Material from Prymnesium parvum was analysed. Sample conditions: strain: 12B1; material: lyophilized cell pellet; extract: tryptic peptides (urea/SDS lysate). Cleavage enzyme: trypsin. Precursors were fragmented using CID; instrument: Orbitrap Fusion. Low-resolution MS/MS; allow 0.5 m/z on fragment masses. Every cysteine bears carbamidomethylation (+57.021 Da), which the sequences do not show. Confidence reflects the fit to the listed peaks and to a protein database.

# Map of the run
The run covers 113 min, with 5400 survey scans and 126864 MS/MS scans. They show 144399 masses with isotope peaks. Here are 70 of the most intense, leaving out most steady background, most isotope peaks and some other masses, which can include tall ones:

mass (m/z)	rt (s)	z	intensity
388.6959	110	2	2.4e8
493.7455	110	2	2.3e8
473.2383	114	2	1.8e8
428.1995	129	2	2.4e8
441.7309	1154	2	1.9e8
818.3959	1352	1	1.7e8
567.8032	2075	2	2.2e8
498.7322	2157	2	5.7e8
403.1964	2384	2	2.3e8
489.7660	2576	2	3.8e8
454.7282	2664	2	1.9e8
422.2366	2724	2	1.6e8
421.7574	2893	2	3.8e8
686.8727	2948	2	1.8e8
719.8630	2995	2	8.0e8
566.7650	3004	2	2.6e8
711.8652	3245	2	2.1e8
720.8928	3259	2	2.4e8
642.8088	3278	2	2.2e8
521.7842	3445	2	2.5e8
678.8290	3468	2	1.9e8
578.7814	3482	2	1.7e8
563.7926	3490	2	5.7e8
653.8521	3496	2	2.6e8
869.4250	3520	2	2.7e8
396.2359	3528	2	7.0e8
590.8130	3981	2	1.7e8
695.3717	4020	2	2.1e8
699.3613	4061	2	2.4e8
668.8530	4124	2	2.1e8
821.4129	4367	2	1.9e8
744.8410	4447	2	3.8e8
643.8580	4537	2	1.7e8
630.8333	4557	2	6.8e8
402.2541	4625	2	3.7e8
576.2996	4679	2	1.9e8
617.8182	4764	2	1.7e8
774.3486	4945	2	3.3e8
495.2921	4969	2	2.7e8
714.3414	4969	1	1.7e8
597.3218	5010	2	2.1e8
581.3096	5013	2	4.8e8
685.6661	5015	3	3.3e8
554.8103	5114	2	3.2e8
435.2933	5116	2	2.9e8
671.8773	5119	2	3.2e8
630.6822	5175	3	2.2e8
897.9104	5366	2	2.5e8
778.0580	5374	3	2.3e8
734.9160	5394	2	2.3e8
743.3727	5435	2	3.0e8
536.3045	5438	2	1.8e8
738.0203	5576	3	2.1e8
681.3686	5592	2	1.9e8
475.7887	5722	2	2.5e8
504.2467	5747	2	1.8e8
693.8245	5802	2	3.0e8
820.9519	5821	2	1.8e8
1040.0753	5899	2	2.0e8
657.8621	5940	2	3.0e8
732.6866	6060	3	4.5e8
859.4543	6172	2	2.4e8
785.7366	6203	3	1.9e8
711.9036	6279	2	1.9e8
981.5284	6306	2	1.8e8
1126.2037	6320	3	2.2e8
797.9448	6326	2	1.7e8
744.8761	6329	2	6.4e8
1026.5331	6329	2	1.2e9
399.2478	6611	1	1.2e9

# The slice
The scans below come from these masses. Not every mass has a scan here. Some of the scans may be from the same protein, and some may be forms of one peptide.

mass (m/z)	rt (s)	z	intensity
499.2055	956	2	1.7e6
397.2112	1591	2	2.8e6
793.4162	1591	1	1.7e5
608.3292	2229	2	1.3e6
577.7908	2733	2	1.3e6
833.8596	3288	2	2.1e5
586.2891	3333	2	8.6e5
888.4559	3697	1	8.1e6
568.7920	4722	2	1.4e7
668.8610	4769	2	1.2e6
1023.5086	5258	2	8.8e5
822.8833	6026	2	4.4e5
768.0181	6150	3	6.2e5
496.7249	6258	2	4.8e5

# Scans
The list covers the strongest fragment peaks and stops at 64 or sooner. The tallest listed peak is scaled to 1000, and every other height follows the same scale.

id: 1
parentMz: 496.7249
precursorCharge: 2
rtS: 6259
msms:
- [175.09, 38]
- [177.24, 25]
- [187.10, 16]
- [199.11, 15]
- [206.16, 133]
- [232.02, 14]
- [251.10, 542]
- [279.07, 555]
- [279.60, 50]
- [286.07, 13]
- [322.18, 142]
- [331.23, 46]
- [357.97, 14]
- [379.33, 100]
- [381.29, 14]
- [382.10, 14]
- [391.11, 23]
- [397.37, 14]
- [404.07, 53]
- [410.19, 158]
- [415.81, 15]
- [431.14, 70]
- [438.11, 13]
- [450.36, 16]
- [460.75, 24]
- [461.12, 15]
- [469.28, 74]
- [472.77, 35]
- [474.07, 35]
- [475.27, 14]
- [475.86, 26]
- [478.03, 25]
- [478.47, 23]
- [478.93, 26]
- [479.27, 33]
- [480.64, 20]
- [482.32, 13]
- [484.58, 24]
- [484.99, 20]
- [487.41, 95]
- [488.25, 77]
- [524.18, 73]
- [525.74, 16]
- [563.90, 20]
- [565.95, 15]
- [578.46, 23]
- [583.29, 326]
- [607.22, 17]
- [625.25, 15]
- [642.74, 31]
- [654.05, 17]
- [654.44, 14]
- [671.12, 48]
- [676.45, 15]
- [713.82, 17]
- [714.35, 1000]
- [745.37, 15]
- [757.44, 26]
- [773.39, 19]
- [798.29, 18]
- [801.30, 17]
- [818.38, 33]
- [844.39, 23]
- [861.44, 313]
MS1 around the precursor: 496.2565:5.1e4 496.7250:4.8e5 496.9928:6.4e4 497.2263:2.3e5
Sequences that fit:
  MFMNFFR (99%)
Protein: ER lumen protein-retaining receptor (AB1Y20_012148, A0AB34INJ6)
Explained peaks:
714.35: y5
279.07: b2
251.10: a2
583.29: y4
861.44: y6
410.19: b3
322.18: y2
487.41: p-H2O^2
469.28: y3
524.18: b4
175.09: y1
818.38: b6
844.39: y6-NH3

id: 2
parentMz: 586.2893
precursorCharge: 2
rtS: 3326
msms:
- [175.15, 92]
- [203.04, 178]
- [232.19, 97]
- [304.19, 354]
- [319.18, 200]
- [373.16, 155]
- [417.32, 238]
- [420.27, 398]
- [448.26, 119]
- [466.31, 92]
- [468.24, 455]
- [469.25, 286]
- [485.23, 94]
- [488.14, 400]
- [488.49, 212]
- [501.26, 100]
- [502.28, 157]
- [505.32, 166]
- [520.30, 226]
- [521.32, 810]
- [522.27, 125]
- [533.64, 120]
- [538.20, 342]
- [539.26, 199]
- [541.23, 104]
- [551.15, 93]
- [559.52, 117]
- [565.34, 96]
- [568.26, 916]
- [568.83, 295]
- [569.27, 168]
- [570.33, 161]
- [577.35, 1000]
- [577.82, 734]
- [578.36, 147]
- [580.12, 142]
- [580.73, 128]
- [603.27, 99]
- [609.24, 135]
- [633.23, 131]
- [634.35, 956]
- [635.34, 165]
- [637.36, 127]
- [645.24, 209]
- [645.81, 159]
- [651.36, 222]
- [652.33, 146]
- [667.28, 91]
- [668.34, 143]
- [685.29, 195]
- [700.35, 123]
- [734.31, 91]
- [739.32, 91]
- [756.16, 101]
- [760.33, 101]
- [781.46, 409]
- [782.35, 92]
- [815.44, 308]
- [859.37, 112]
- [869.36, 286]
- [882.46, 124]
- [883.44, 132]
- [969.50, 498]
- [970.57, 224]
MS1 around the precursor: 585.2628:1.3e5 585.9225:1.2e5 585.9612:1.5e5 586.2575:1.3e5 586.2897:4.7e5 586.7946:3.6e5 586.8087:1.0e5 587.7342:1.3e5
Sequences that fit:
  MASTFITTSGR (99%)
Protein: Ice-binding protein (AB1Y20_018320, A0AB34JQB1)
Explained peaks:
577.35: p-H2O^2
634.35: y6
521.32: y5
969.50: y9
781.46: y7
420.27: y4
538.20: b5
520.30: b5-H2O
970.57: y9 iso1
651.36: b6
319.18: y3
203.04: b2
635.34: y6 iso1
373.16: b4-H2O
633.23: b6-H2O
522.27: y5 iso1
882.46: y8
232.19: y2
485.23: y9^2
175.15: y1 or a2
782.35: y7 iso1
734.31: b7-H2O

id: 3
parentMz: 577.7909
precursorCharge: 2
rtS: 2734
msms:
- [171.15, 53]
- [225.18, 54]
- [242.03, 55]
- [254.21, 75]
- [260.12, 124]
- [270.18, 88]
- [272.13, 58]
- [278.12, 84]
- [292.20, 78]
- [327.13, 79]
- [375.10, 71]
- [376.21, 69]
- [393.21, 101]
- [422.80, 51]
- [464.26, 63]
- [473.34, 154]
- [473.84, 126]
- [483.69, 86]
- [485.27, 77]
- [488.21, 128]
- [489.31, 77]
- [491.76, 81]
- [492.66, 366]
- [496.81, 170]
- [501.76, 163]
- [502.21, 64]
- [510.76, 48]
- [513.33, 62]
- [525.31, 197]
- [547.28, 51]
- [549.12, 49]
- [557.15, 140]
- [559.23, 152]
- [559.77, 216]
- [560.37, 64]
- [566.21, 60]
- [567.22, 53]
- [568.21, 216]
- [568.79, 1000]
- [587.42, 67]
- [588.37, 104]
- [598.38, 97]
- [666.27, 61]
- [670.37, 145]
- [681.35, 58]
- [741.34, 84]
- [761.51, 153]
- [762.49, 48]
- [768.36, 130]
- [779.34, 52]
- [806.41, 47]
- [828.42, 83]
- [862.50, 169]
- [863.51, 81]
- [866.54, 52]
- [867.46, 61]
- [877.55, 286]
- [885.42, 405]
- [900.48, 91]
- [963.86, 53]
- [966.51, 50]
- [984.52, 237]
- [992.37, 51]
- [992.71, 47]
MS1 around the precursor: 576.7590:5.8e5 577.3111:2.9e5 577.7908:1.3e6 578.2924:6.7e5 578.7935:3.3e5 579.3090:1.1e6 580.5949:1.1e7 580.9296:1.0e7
Sequences that fit:
  VAVGSAIHAADGS (99%)
Protein: Ice-binding protein (AB1Y20_018320, A0AB34JQB1)
Explained peaks:
568.79: p-H2O^2
885.42: y10
492.66: y11^2
877.55: b10
984.52: y11
525.31: b12^2
496.81: b11^2
670.37: y7
557.15: y6
260.12: y3-H2O
598.38: b7
270.18: b3
741.34: y8
278.12: y3
828.42: y9
327.13: b4
485.27: b6
867.46: y10-H2O
171.15: b2
966.51: y11-H2O
806.41: b9

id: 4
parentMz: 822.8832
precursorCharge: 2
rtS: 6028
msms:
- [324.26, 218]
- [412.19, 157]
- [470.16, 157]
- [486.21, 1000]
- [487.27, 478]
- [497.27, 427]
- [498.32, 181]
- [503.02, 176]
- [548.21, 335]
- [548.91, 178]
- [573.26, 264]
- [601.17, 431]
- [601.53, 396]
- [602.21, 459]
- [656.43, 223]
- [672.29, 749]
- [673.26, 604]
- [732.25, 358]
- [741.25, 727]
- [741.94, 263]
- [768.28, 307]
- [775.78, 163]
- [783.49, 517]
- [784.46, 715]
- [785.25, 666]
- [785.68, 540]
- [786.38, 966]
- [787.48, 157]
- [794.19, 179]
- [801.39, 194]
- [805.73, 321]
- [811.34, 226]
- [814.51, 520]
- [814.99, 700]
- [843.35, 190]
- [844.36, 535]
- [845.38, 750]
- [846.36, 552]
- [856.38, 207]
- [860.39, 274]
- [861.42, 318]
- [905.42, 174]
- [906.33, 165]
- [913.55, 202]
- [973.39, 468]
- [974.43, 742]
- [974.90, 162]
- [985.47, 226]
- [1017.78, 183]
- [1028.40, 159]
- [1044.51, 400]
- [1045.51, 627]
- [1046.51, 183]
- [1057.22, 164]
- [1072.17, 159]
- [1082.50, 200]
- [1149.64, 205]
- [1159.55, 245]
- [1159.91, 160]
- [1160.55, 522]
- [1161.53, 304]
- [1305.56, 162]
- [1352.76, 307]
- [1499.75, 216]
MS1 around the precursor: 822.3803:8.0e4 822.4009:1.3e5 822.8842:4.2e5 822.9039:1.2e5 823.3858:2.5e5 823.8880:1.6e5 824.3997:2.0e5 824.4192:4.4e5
Sequences that fit:
  ADWEAVLQMDPQNK (99%)
Protein: Peptidylprolyl isomerase (AB1Y20_022753, A0AB34JIT5)
Explained peaks:
486.21: y4
672.29: b6
973.39: y8
601.17: y5
1044.51: b9
732.25: y6
860.39: y7
573.26: b5
1159.55: b10
913.55: b8
843.35: y7-NH3

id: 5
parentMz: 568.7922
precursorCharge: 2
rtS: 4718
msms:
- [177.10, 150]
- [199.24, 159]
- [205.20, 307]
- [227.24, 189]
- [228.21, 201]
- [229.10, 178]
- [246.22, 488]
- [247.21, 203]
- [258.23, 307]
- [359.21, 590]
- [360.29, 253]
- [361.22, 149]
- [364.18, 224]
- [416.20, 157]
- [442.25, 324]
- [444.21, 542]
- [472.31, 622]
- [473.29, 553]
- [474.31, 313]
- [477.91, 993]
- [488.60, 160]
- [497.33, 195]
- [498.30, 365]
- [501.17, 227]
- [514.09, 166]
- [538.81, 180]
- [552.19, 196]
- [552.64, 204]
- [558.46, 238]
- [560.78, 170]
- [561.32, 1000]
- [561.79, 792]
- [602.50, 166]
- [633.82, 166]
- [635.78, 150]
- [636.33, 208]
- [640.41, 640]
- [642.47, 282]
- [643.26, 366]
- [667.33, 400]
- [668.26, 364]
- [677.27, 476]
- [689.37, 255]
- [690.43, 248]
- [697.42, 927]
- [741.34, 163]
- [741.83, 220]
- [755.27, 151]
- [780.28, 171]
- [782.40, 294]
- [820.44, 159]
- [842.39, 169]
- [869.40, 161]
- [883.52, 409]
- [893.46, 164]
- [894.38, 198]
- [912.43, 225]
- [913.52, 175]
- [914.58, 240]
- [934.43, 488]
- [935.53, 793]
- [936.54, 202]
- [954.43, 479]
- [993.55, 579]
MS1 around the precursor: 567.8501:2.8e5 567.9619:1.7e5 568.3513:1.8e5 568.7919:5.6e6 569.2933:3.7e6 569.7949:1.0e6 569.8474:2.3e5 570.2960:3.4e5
Sequences that fit: unassigned

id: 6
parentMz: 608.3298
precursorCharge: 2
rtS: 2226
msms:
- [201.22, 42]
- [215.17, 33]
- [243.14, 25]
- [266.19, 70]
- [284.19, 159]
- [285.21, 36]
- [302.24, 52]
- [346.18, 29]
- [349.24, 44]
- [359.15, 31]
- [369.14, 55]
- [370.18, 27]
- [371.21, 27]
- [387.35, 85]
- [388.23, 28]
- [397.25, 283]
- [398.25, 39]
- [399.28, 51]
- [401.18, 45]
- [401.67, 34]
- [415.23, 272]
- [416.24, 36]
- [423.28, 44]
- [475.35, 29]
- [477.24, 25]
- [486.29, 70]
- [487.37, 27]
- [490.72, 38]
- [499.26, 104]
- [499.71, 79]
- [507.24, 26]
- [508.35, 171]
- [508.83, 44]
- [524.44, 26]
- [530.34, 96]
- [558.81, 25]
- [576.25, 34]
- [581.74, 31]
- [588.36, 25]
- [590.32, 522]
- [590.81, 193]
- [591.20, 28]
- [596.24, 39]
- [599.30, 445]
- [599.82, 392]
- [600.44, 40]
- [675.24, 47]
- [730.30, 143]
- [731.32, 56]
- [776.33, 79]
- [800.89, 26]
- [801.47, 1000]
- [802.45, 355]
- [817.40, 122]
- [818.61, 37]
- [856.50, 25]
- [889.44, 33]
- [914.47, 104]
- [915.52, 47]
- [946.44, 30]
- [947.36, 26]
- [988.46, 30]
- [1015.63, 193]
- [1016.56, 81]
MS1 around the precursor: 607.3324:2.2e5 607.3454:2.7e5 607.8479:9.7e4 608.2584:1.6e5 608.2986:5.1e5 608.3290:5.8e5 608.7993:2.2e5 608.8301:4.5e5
Sequences that fit:
  VTTLPVQQSDK (99%)
Protein: asparagine--tRNA ligase (AB1Y20_013079, A0AB34IL48)
Explained peaks:
801.47: y7
599.30: p-H2O^2
802.45: y7 iso1
397.25: b4-H2O
415.23: b4
1015.63: y9
508.35: y9^2
284.19: b3-H2O
499.26: y9-H2O^2
914.47: y8
387.35: a4
1016.56: y9 iso1
302.24: b3
915.52: y8 iso1
349.24: y3
201.22: b2
398.25: b4-H2O iso1
416.24: b4 iso1
477.24: y4
588.36: y5-NH3
558.81: y10^2

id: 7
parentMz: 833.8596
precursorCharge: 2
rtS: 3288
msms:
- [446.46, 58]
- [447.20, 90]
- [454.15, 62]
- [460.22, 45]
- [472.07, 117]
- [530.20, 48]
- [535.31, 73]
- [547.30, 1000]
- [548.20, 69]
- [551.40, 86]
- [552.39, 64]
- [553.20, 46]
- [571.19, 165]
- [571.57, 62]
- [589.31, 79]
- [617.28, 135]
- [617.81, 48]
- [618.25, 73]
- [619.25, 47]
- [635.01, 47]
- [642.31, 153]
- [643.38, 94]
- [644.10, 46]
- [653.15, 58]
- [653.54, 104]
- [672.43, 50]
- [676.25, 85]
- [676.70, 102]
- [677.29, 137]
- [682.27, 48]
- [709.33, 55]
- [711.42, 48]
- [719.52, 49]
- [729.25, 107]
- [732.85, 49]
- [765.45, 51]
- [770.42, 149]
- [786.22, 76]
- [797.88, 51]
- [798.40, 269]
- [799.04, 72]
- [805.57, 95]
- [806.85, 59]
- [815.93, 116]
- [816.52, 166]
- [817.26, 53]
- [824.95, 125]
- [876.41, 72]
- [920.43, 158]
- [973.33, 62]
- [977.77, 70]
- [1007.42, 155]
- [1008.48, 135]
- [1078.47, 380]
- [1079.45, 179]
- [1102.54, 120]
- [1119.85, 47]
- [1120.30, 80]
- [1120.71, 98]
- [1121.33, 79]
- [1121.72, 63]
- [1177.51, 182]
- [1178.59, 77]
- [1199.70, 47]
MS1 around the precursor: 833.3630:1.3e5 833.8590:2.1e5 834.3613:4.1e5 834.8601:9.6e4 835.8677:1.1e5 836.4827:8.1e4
Sequences that fit:
  EGSSEVASDEEPFQR (99%)
Protein: a variant or close relative of acetyl-CoA C-acetyltransferase (AB1Y20_003737, A0AB34J7T2)
Explained peaks:
547.30: y4
1078.47: y9
1177.51: y10
1079.45: y9 iso1
571.19: b6-H2O
920.43: y7
1007.42: y8
642.31: b7-H2O
824.95: p-H2O^2
729.25: b8-H2O
676.25: y5
1178.59: y10 iso1
548.20: y4 iso1
973.33: b10-H2O
530.20: y4-NH3

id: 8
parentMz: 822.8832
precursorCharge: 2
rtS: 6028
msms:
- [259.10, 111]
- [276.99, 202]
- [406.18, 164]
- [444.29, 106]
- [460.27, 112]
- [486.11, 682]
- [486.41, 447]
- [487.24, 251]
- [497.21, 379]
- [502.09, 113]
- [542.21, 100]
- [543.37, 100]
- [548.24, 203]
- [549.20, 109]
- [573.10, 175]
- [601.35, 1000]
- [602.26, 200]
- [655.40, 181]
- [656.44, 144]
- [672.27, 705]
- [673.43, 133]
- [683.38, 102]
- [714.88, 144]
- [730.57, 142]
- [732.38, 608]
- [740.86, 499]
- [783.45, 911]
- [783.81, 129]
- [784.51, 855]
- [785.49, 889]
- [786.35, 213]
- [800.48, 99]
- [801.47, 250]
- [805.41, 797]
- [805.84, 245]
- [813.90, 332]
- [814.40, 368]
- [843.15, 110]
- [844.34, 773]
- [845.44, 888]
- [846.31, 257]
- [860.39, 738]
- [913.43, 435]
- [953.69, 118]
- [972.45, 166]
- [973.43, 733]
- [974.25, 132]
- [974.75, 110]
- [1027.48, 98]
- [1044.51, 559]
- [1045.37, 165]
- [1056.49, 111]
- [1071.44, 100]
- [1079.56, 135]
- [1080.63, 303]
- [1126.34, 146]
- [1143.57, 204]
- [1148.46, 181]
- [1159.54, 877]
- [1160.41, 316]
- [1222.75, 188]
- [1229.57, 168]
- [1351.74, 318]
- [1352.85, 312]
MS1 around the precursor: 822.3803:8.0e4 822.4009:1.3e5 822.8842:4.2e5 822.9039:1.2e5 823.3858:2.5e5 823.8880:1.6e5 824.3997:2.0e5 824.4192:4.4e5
Same precursor as scan 4 and at about the same time. Shared peaks include that scan's b8, b9, b10, y4, y5, y6, y7 and y8.
Sequences that fit:
  ADWEAVLQMDPQNK (99%)
Protein: Peptidylprolyl isomerase (AB1Y20_022753, A0AB34JIT5)
Explained peaks:
601.35: y5
785.49: b7
1159.54: b10
860.39: y7
973.43: y8
672.27: b6
732.38: y6
1044.51: b9
486.41: y4
913.43: b8
813.90: p-H2O^2
1160.41: b10 iso1
786.35: b7 iso1
1143.57: y10
602.26: y5 iso1
1045.37: b9 iso1
673.43: b6 iso1
974.25: y8 iso1
502.09: b4
1027.48: b9-NH3

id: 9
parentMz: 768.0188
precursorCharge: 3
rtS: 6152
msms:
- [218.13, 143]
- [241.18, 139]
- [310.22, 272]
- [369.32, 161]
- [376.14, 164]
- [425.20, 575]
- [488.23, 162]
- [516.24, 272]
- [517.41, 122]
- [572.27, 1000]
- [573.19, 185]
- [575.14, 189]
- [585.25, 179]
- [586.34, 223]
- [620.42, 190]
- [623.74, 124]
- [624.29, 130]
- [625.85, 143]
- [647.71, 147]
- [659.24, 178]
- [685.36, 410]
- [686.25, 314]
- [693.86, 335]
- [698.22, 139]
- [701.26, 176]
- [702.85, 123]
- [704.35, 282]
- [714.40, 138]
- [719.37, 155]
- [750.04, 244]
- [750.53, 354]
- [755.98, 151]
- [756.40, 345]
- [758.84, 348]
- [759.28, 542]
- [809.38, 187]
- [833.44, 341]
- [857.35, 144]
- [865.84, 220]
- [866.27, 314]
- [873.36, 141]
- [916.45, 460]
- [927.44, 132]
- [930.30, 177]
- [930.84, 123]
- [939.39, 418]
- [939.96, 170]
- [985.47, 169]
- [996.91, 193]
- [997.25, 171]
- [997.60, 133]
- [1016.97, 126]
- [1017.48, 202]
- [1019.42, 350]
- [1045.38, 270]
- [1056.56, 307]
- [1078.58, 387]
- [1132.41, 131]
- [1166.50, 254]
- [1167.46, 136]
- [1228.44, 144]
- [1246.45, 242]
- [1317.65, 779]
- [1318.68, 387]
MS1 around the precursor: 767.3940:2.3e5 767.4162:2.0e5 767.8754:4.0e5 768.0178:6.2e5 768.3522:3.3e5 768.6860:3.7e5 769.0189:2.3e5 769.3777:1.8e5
Sequences that fit:
  DKPM(ox)PWTLAGGSECALFDYK (99%)
Protein: Mitochondrial cytochrome c oxidase subunit VIa (AB1Y20_015281, A0AB34JWB2)
Explained peaks:
572.27: y4
1317.65: y12
425.20: y3
916.45: y7
939.39: b17^2
685.36: y5
1078.58: b19^2
1318.68: y12 iso1
756.40: y6
693.86: b13^2
866.27: b16^2
1056.56: b9
310.22: y2
1045.38: y8
1246.45: y11
996.91: b18^2
620.42: b12-H2O^2
809.38: b15^2
573.19: y4 iso1
585.25: b5
659.24: y12^2
985.47: b8
488.23: b4
1132.41: y9
623.74: y11^2

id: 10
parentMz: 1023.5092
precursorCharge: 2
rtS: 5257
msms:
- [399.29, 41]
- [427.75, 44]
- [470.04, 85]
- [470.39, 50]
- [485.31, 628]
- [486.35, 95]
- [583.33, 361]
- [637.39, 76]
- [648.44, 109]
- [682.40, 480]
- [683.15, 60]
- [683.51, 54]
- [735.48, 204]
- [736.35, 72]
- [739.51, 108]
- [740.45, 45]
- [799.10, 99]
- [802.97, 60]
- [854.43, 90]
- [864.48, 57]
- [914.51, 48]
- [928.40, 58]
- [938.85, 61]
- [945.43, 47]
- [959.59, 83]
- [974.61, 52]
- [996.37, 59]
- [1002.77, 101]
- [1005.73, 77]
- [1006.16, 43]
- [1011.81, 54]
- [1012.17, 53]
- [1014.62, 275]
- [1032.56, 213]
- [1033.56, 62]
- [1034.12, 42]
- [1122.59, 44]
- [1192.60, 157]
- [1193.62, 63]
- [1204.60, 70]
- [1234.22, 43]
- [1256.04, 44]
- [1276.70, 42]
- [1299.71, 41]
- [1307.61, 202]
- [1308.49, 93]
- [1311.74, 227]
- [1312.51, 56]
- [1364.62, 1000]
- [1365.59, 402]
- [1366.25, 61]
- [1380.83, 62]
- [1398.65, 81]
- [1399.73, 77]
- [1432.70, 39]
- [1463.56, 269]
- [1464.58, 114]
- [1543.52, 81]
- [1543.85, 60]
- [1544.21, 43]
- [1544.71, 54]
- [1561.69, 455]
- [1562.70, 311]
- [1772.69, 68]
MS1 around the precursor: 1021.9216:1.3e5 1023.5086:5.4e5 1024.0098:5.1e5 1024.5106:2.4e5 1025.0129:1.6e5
Sequences that fit:
  AVEVALVGDCPAESYPLQK (99%)
Protein: asparagine--tRNA ligase (AB1Y20_013079, A0AB34IL48)
Explained peaks:
1364.62: y12
485.31: y4
682.40: b7
1561.69: b15
1365.59: y12 iso1
583.33: b6
1562.70: b15 iso1
1463.56: y13
1311.74: b13
1032.56: y9
735.48: y6
1307.61: y11
1192.60: y10
1464.58: y13 iso1
648.44: y5
739.51: b8
486.35: y4 iso1
1308.49: y11 iso1
854.43: b9
1398.65: b14
1399.73: b14 iso1
736.35: y6 iso1
1193.62: y10 iso1
1033.56: y9 iso1
1543.85: b15-H2O
864.48: y7
470.39: b5
740.45: b8 iso1
399.29: b4

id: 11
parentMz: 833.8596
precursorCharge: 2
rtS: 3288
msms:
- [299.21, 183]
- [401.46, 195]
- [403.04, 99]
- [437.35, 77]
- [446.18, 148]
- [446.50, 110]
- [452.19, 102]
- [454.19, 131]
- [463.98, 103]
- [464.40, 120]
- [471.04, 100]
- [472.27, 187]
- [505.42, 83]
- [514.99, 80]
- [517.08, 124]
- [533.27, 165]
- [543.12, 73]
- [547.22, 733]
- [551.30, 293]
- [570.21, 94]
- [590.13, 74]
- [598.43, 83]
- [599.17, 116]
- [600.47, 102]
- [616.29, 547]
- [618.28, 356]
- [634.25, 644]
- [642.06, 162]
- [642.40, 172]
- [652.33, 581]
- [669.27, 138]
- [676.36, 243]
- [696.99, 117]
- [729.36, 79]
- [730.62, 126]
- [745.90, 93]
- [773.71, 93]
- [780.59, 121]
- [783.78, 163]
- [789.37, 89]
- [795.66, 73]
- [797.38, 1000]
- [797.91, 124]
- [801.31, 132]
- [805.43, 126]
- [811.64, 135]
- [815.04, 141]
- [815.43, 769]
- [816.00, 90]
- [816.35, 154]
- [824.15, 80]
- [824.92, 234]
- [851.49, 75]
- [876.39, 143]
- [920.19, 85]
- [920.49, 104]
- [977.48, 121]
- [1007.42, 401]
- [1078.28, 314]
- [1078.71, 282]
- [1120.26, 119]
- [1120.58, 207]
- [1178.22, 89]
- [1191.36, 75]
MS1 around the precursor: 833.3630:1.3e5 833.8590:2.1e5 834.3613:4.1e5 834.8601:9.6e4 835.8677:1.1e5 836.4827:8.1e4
The same precursor as scan 7 and at about the same time. Recurring here: that scan's y4, y5, y7, y8 and y9.
Sequences that fit:
  EGSSEVASDEEPFQR (99%)
Protein: a variant or close relative of acetyl-CoA C-acetyltransferase (AB1Y20_003737, A0AB34J7T2)
Explained peaks:
547.22: y4
1007.42: y8
1078.28: y9
676.36: y5
824.92: p-H2O^2
1120.58: b11
472.27: b5-H2O
642.40: b7-H2O
805.43: y6
920.49: y7
729.36: b8-H2O

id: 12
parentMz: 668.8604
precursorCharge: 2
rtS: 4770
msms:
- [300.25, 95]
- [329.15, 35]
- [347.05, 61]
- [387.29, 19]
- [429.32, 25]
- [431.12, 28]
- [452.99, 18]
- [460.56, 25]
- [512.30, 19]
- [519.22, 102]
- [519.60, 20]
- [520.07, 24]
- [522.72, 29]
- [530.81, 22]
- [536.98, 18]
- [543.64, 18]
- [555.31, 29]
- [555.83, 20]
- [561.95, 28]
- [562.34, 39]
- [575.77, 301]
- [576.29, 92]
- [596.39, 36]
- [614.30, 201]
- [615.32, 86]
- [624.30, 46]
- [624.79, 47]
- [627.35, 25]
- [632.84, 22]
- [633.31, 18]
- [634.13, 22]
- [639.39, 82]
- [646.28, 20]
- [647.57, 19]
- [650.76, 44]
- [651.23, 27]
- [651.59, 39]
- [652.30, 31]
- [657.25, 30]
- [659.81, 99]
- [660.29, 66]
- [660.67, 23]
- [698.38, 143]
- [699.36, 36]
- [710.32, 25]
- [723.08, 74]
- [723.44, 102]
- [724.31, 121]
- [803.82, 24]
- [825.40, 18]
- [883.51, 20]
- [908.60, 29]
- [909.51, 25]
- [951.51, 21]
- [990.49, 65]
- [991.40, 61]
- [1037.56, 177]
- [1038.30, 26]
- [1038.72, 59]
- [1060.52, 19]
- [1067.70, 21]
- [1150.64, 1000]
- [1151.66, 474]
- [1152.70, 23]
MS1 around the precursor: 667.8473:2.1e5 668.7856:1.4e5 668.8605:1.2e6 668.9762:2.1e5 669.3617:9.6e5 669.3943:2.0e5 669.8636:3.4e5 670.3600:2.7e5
Sequences that fit:
  RQNIDAPIELPA (99%)
Protein: ER lumen protein-retaining receptor (AB1Y20_012148, A0AB34INJ6)
Explained peaks:
1150.64: b10
1151.66: b10 iso1
575.77: b10^2
1037.56: b9
698.38: b6
519.22: b9^2
659.81: p-H2O^2
300.25: y3
639.39: y6
699.36: b6 iso1
908.60: b8
429.32: y4
627.35: b5
512.30: b4

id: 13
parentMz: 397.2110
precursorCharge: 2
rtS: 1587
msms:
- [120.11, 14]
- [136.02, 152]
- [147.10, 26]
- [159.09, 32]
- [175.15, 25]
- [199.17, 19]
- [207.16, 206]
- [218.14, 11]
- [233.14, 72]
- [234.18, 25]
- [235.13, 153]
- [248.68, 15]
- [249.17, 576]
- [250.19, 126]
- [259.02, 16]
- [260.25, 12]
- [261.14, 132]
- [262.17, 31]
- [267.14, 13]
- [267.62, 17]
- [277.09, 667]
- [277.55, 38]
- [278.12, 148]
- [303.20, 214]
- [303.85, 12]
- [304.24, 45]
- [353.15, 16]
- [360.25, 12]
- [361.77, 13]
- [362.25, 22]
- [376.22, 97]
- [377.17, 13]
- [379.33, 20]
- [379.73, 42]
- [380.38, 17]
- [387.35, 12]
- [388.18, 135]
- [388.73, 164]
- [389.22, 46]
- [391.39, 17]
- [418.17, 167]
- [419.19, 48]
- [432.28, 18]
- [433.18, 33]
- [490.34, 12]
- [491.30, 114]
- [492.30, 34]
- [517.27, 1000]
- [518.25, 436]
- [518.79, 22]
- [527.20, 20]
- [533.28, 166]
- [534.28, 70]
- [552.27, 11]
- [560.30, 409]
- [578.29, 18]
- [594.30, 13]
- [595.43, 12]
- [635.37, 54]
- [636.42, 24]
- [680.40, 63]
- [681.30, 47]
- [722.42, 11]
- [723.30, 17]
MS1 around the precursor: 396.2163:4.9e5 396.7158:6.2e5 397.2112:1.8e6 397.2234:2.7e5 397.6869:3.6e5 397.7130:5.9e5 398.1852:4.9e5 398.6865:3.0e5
Sequences that fit:
  LYVGGER (85%)
Protein: SGNH hydrolase-type esterase domain-containing protein (AB1Y20_010407, A0AB34IPL2)
Explained peaks:
517.27: y5
277.09: b2
249.17: a2
518.25: y5 iso1
418.17: y4
136.02: imm(Y)
388.18: p-H2O^2
376.22: b3
680.40: y6
419.19: y4 iso1
433.18: b4
175.15: y1
377.17: b3 iso1

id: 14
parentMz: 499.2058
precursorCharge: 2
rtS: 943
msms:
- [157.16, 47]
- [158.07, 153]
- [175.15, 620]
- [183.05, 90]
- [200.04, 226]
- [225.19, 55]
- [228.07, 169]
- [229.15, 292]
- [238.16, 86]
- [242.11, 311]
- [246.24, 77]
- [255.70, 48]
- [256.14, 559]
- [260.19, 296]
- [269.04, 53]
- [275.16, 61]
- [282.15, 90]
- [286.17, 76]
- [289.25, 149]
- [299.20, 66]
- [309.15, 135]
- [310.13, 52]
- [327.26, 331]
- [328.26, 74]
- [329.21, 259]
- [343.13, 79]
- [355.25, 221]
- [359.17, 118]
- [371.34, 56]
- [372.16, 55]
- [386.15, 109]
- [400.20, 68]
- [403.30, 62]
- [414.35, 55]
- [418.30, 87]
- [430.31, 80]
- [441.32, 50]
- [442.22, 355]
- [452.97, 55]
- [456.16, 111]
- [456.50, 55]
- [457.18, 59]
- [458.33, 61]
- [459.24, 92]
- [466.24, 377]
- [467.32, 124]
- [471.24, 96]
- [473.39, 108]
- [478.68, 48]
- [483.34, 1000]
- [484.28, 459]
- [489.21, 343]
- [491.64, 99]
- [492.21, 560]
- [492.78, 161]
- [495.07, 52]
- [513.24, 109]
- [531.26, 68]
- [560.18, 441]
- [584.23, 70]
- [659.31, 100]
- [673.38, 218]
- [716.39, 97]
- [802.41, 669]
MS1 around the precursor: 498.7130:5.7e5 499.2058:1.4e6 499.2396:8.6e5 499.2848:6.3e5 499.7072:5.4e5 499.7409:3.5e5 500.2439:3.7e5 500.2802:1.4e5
Sequences that fit: unidentified

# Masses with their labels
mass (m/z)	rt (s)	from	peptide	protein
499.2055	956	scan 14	no label	-
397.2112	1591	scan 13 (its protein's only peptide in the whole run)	LYVGGER	SGNH hydrolase-type esterase domain-containing protein (A0AB34IPL2) (rests on one peptide)
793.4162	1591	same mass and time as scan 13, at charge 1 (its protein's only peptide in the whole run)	LYVGGER	SGNH hydrolase-type esterase domain-containing protein (A0AB34IPL2) (rests on one peptide)
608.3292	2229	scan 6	VTTLPVQQSDK	asparagine--tRNA ligase (A0AB34IL48)
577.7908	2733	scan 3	VAVGSAIHAADGS	Ice-binding protein (A0AB34JQB1)
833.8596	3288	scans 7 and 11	EGSSEVASDEEPFQR	a variant or close relative of acetyl-CoA C-acetyltransferase (A0AB34J7T2)
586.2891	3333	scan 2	MASTFITTSGR	Ice-binding protein (A0AB34JQB1)
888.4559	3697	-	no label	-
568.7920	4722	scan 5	no label	-
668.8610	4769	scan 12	RQNIDAPIELPA	ER lumen protein-retaining receptor (A0AB34INJ6)
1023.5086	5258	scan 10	AVEVALVGDCPAESYPLQK	asparagine--tRNA ligase (A0AB34IL48)
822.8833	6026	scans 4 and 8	ADWEAVLQMDPQNK	Peptidylprolyl isomerase (A0AB34JIT5)
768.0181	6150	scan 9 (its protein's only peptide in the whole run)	DKPM(ox)PWTLAGGSECALFDYK	Mitochondrial cytochrome c oxidase subunit VIa (A0AB34JWB2) (rests on one peptide)
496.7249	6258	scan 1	MFMNFFR	ER lumen protein-retaining receptor (A0AB34INJ6)

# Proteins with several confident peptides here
- Scans 1 and 12: 2 peptides of ER lumen protein-retaining receptor (AB1Y20_012148, A0AB34INJ6). These scans cover residues 1-7 and 209-220 of its 220 residues.
- Scans 2 and 3: 2 peptides of Ice-binding protein (AB1Y20_018320, A0AB34JQB1). These scans cover residues 91-103 and 171-181 of its 559 residues.
- Scans 6 and 10: 2 peptides of asparagine--tRNA ligase (AB1Y20_013079, A0AB34IL48). These scans cover residues 137-155 and 221-231 of its 509 residues.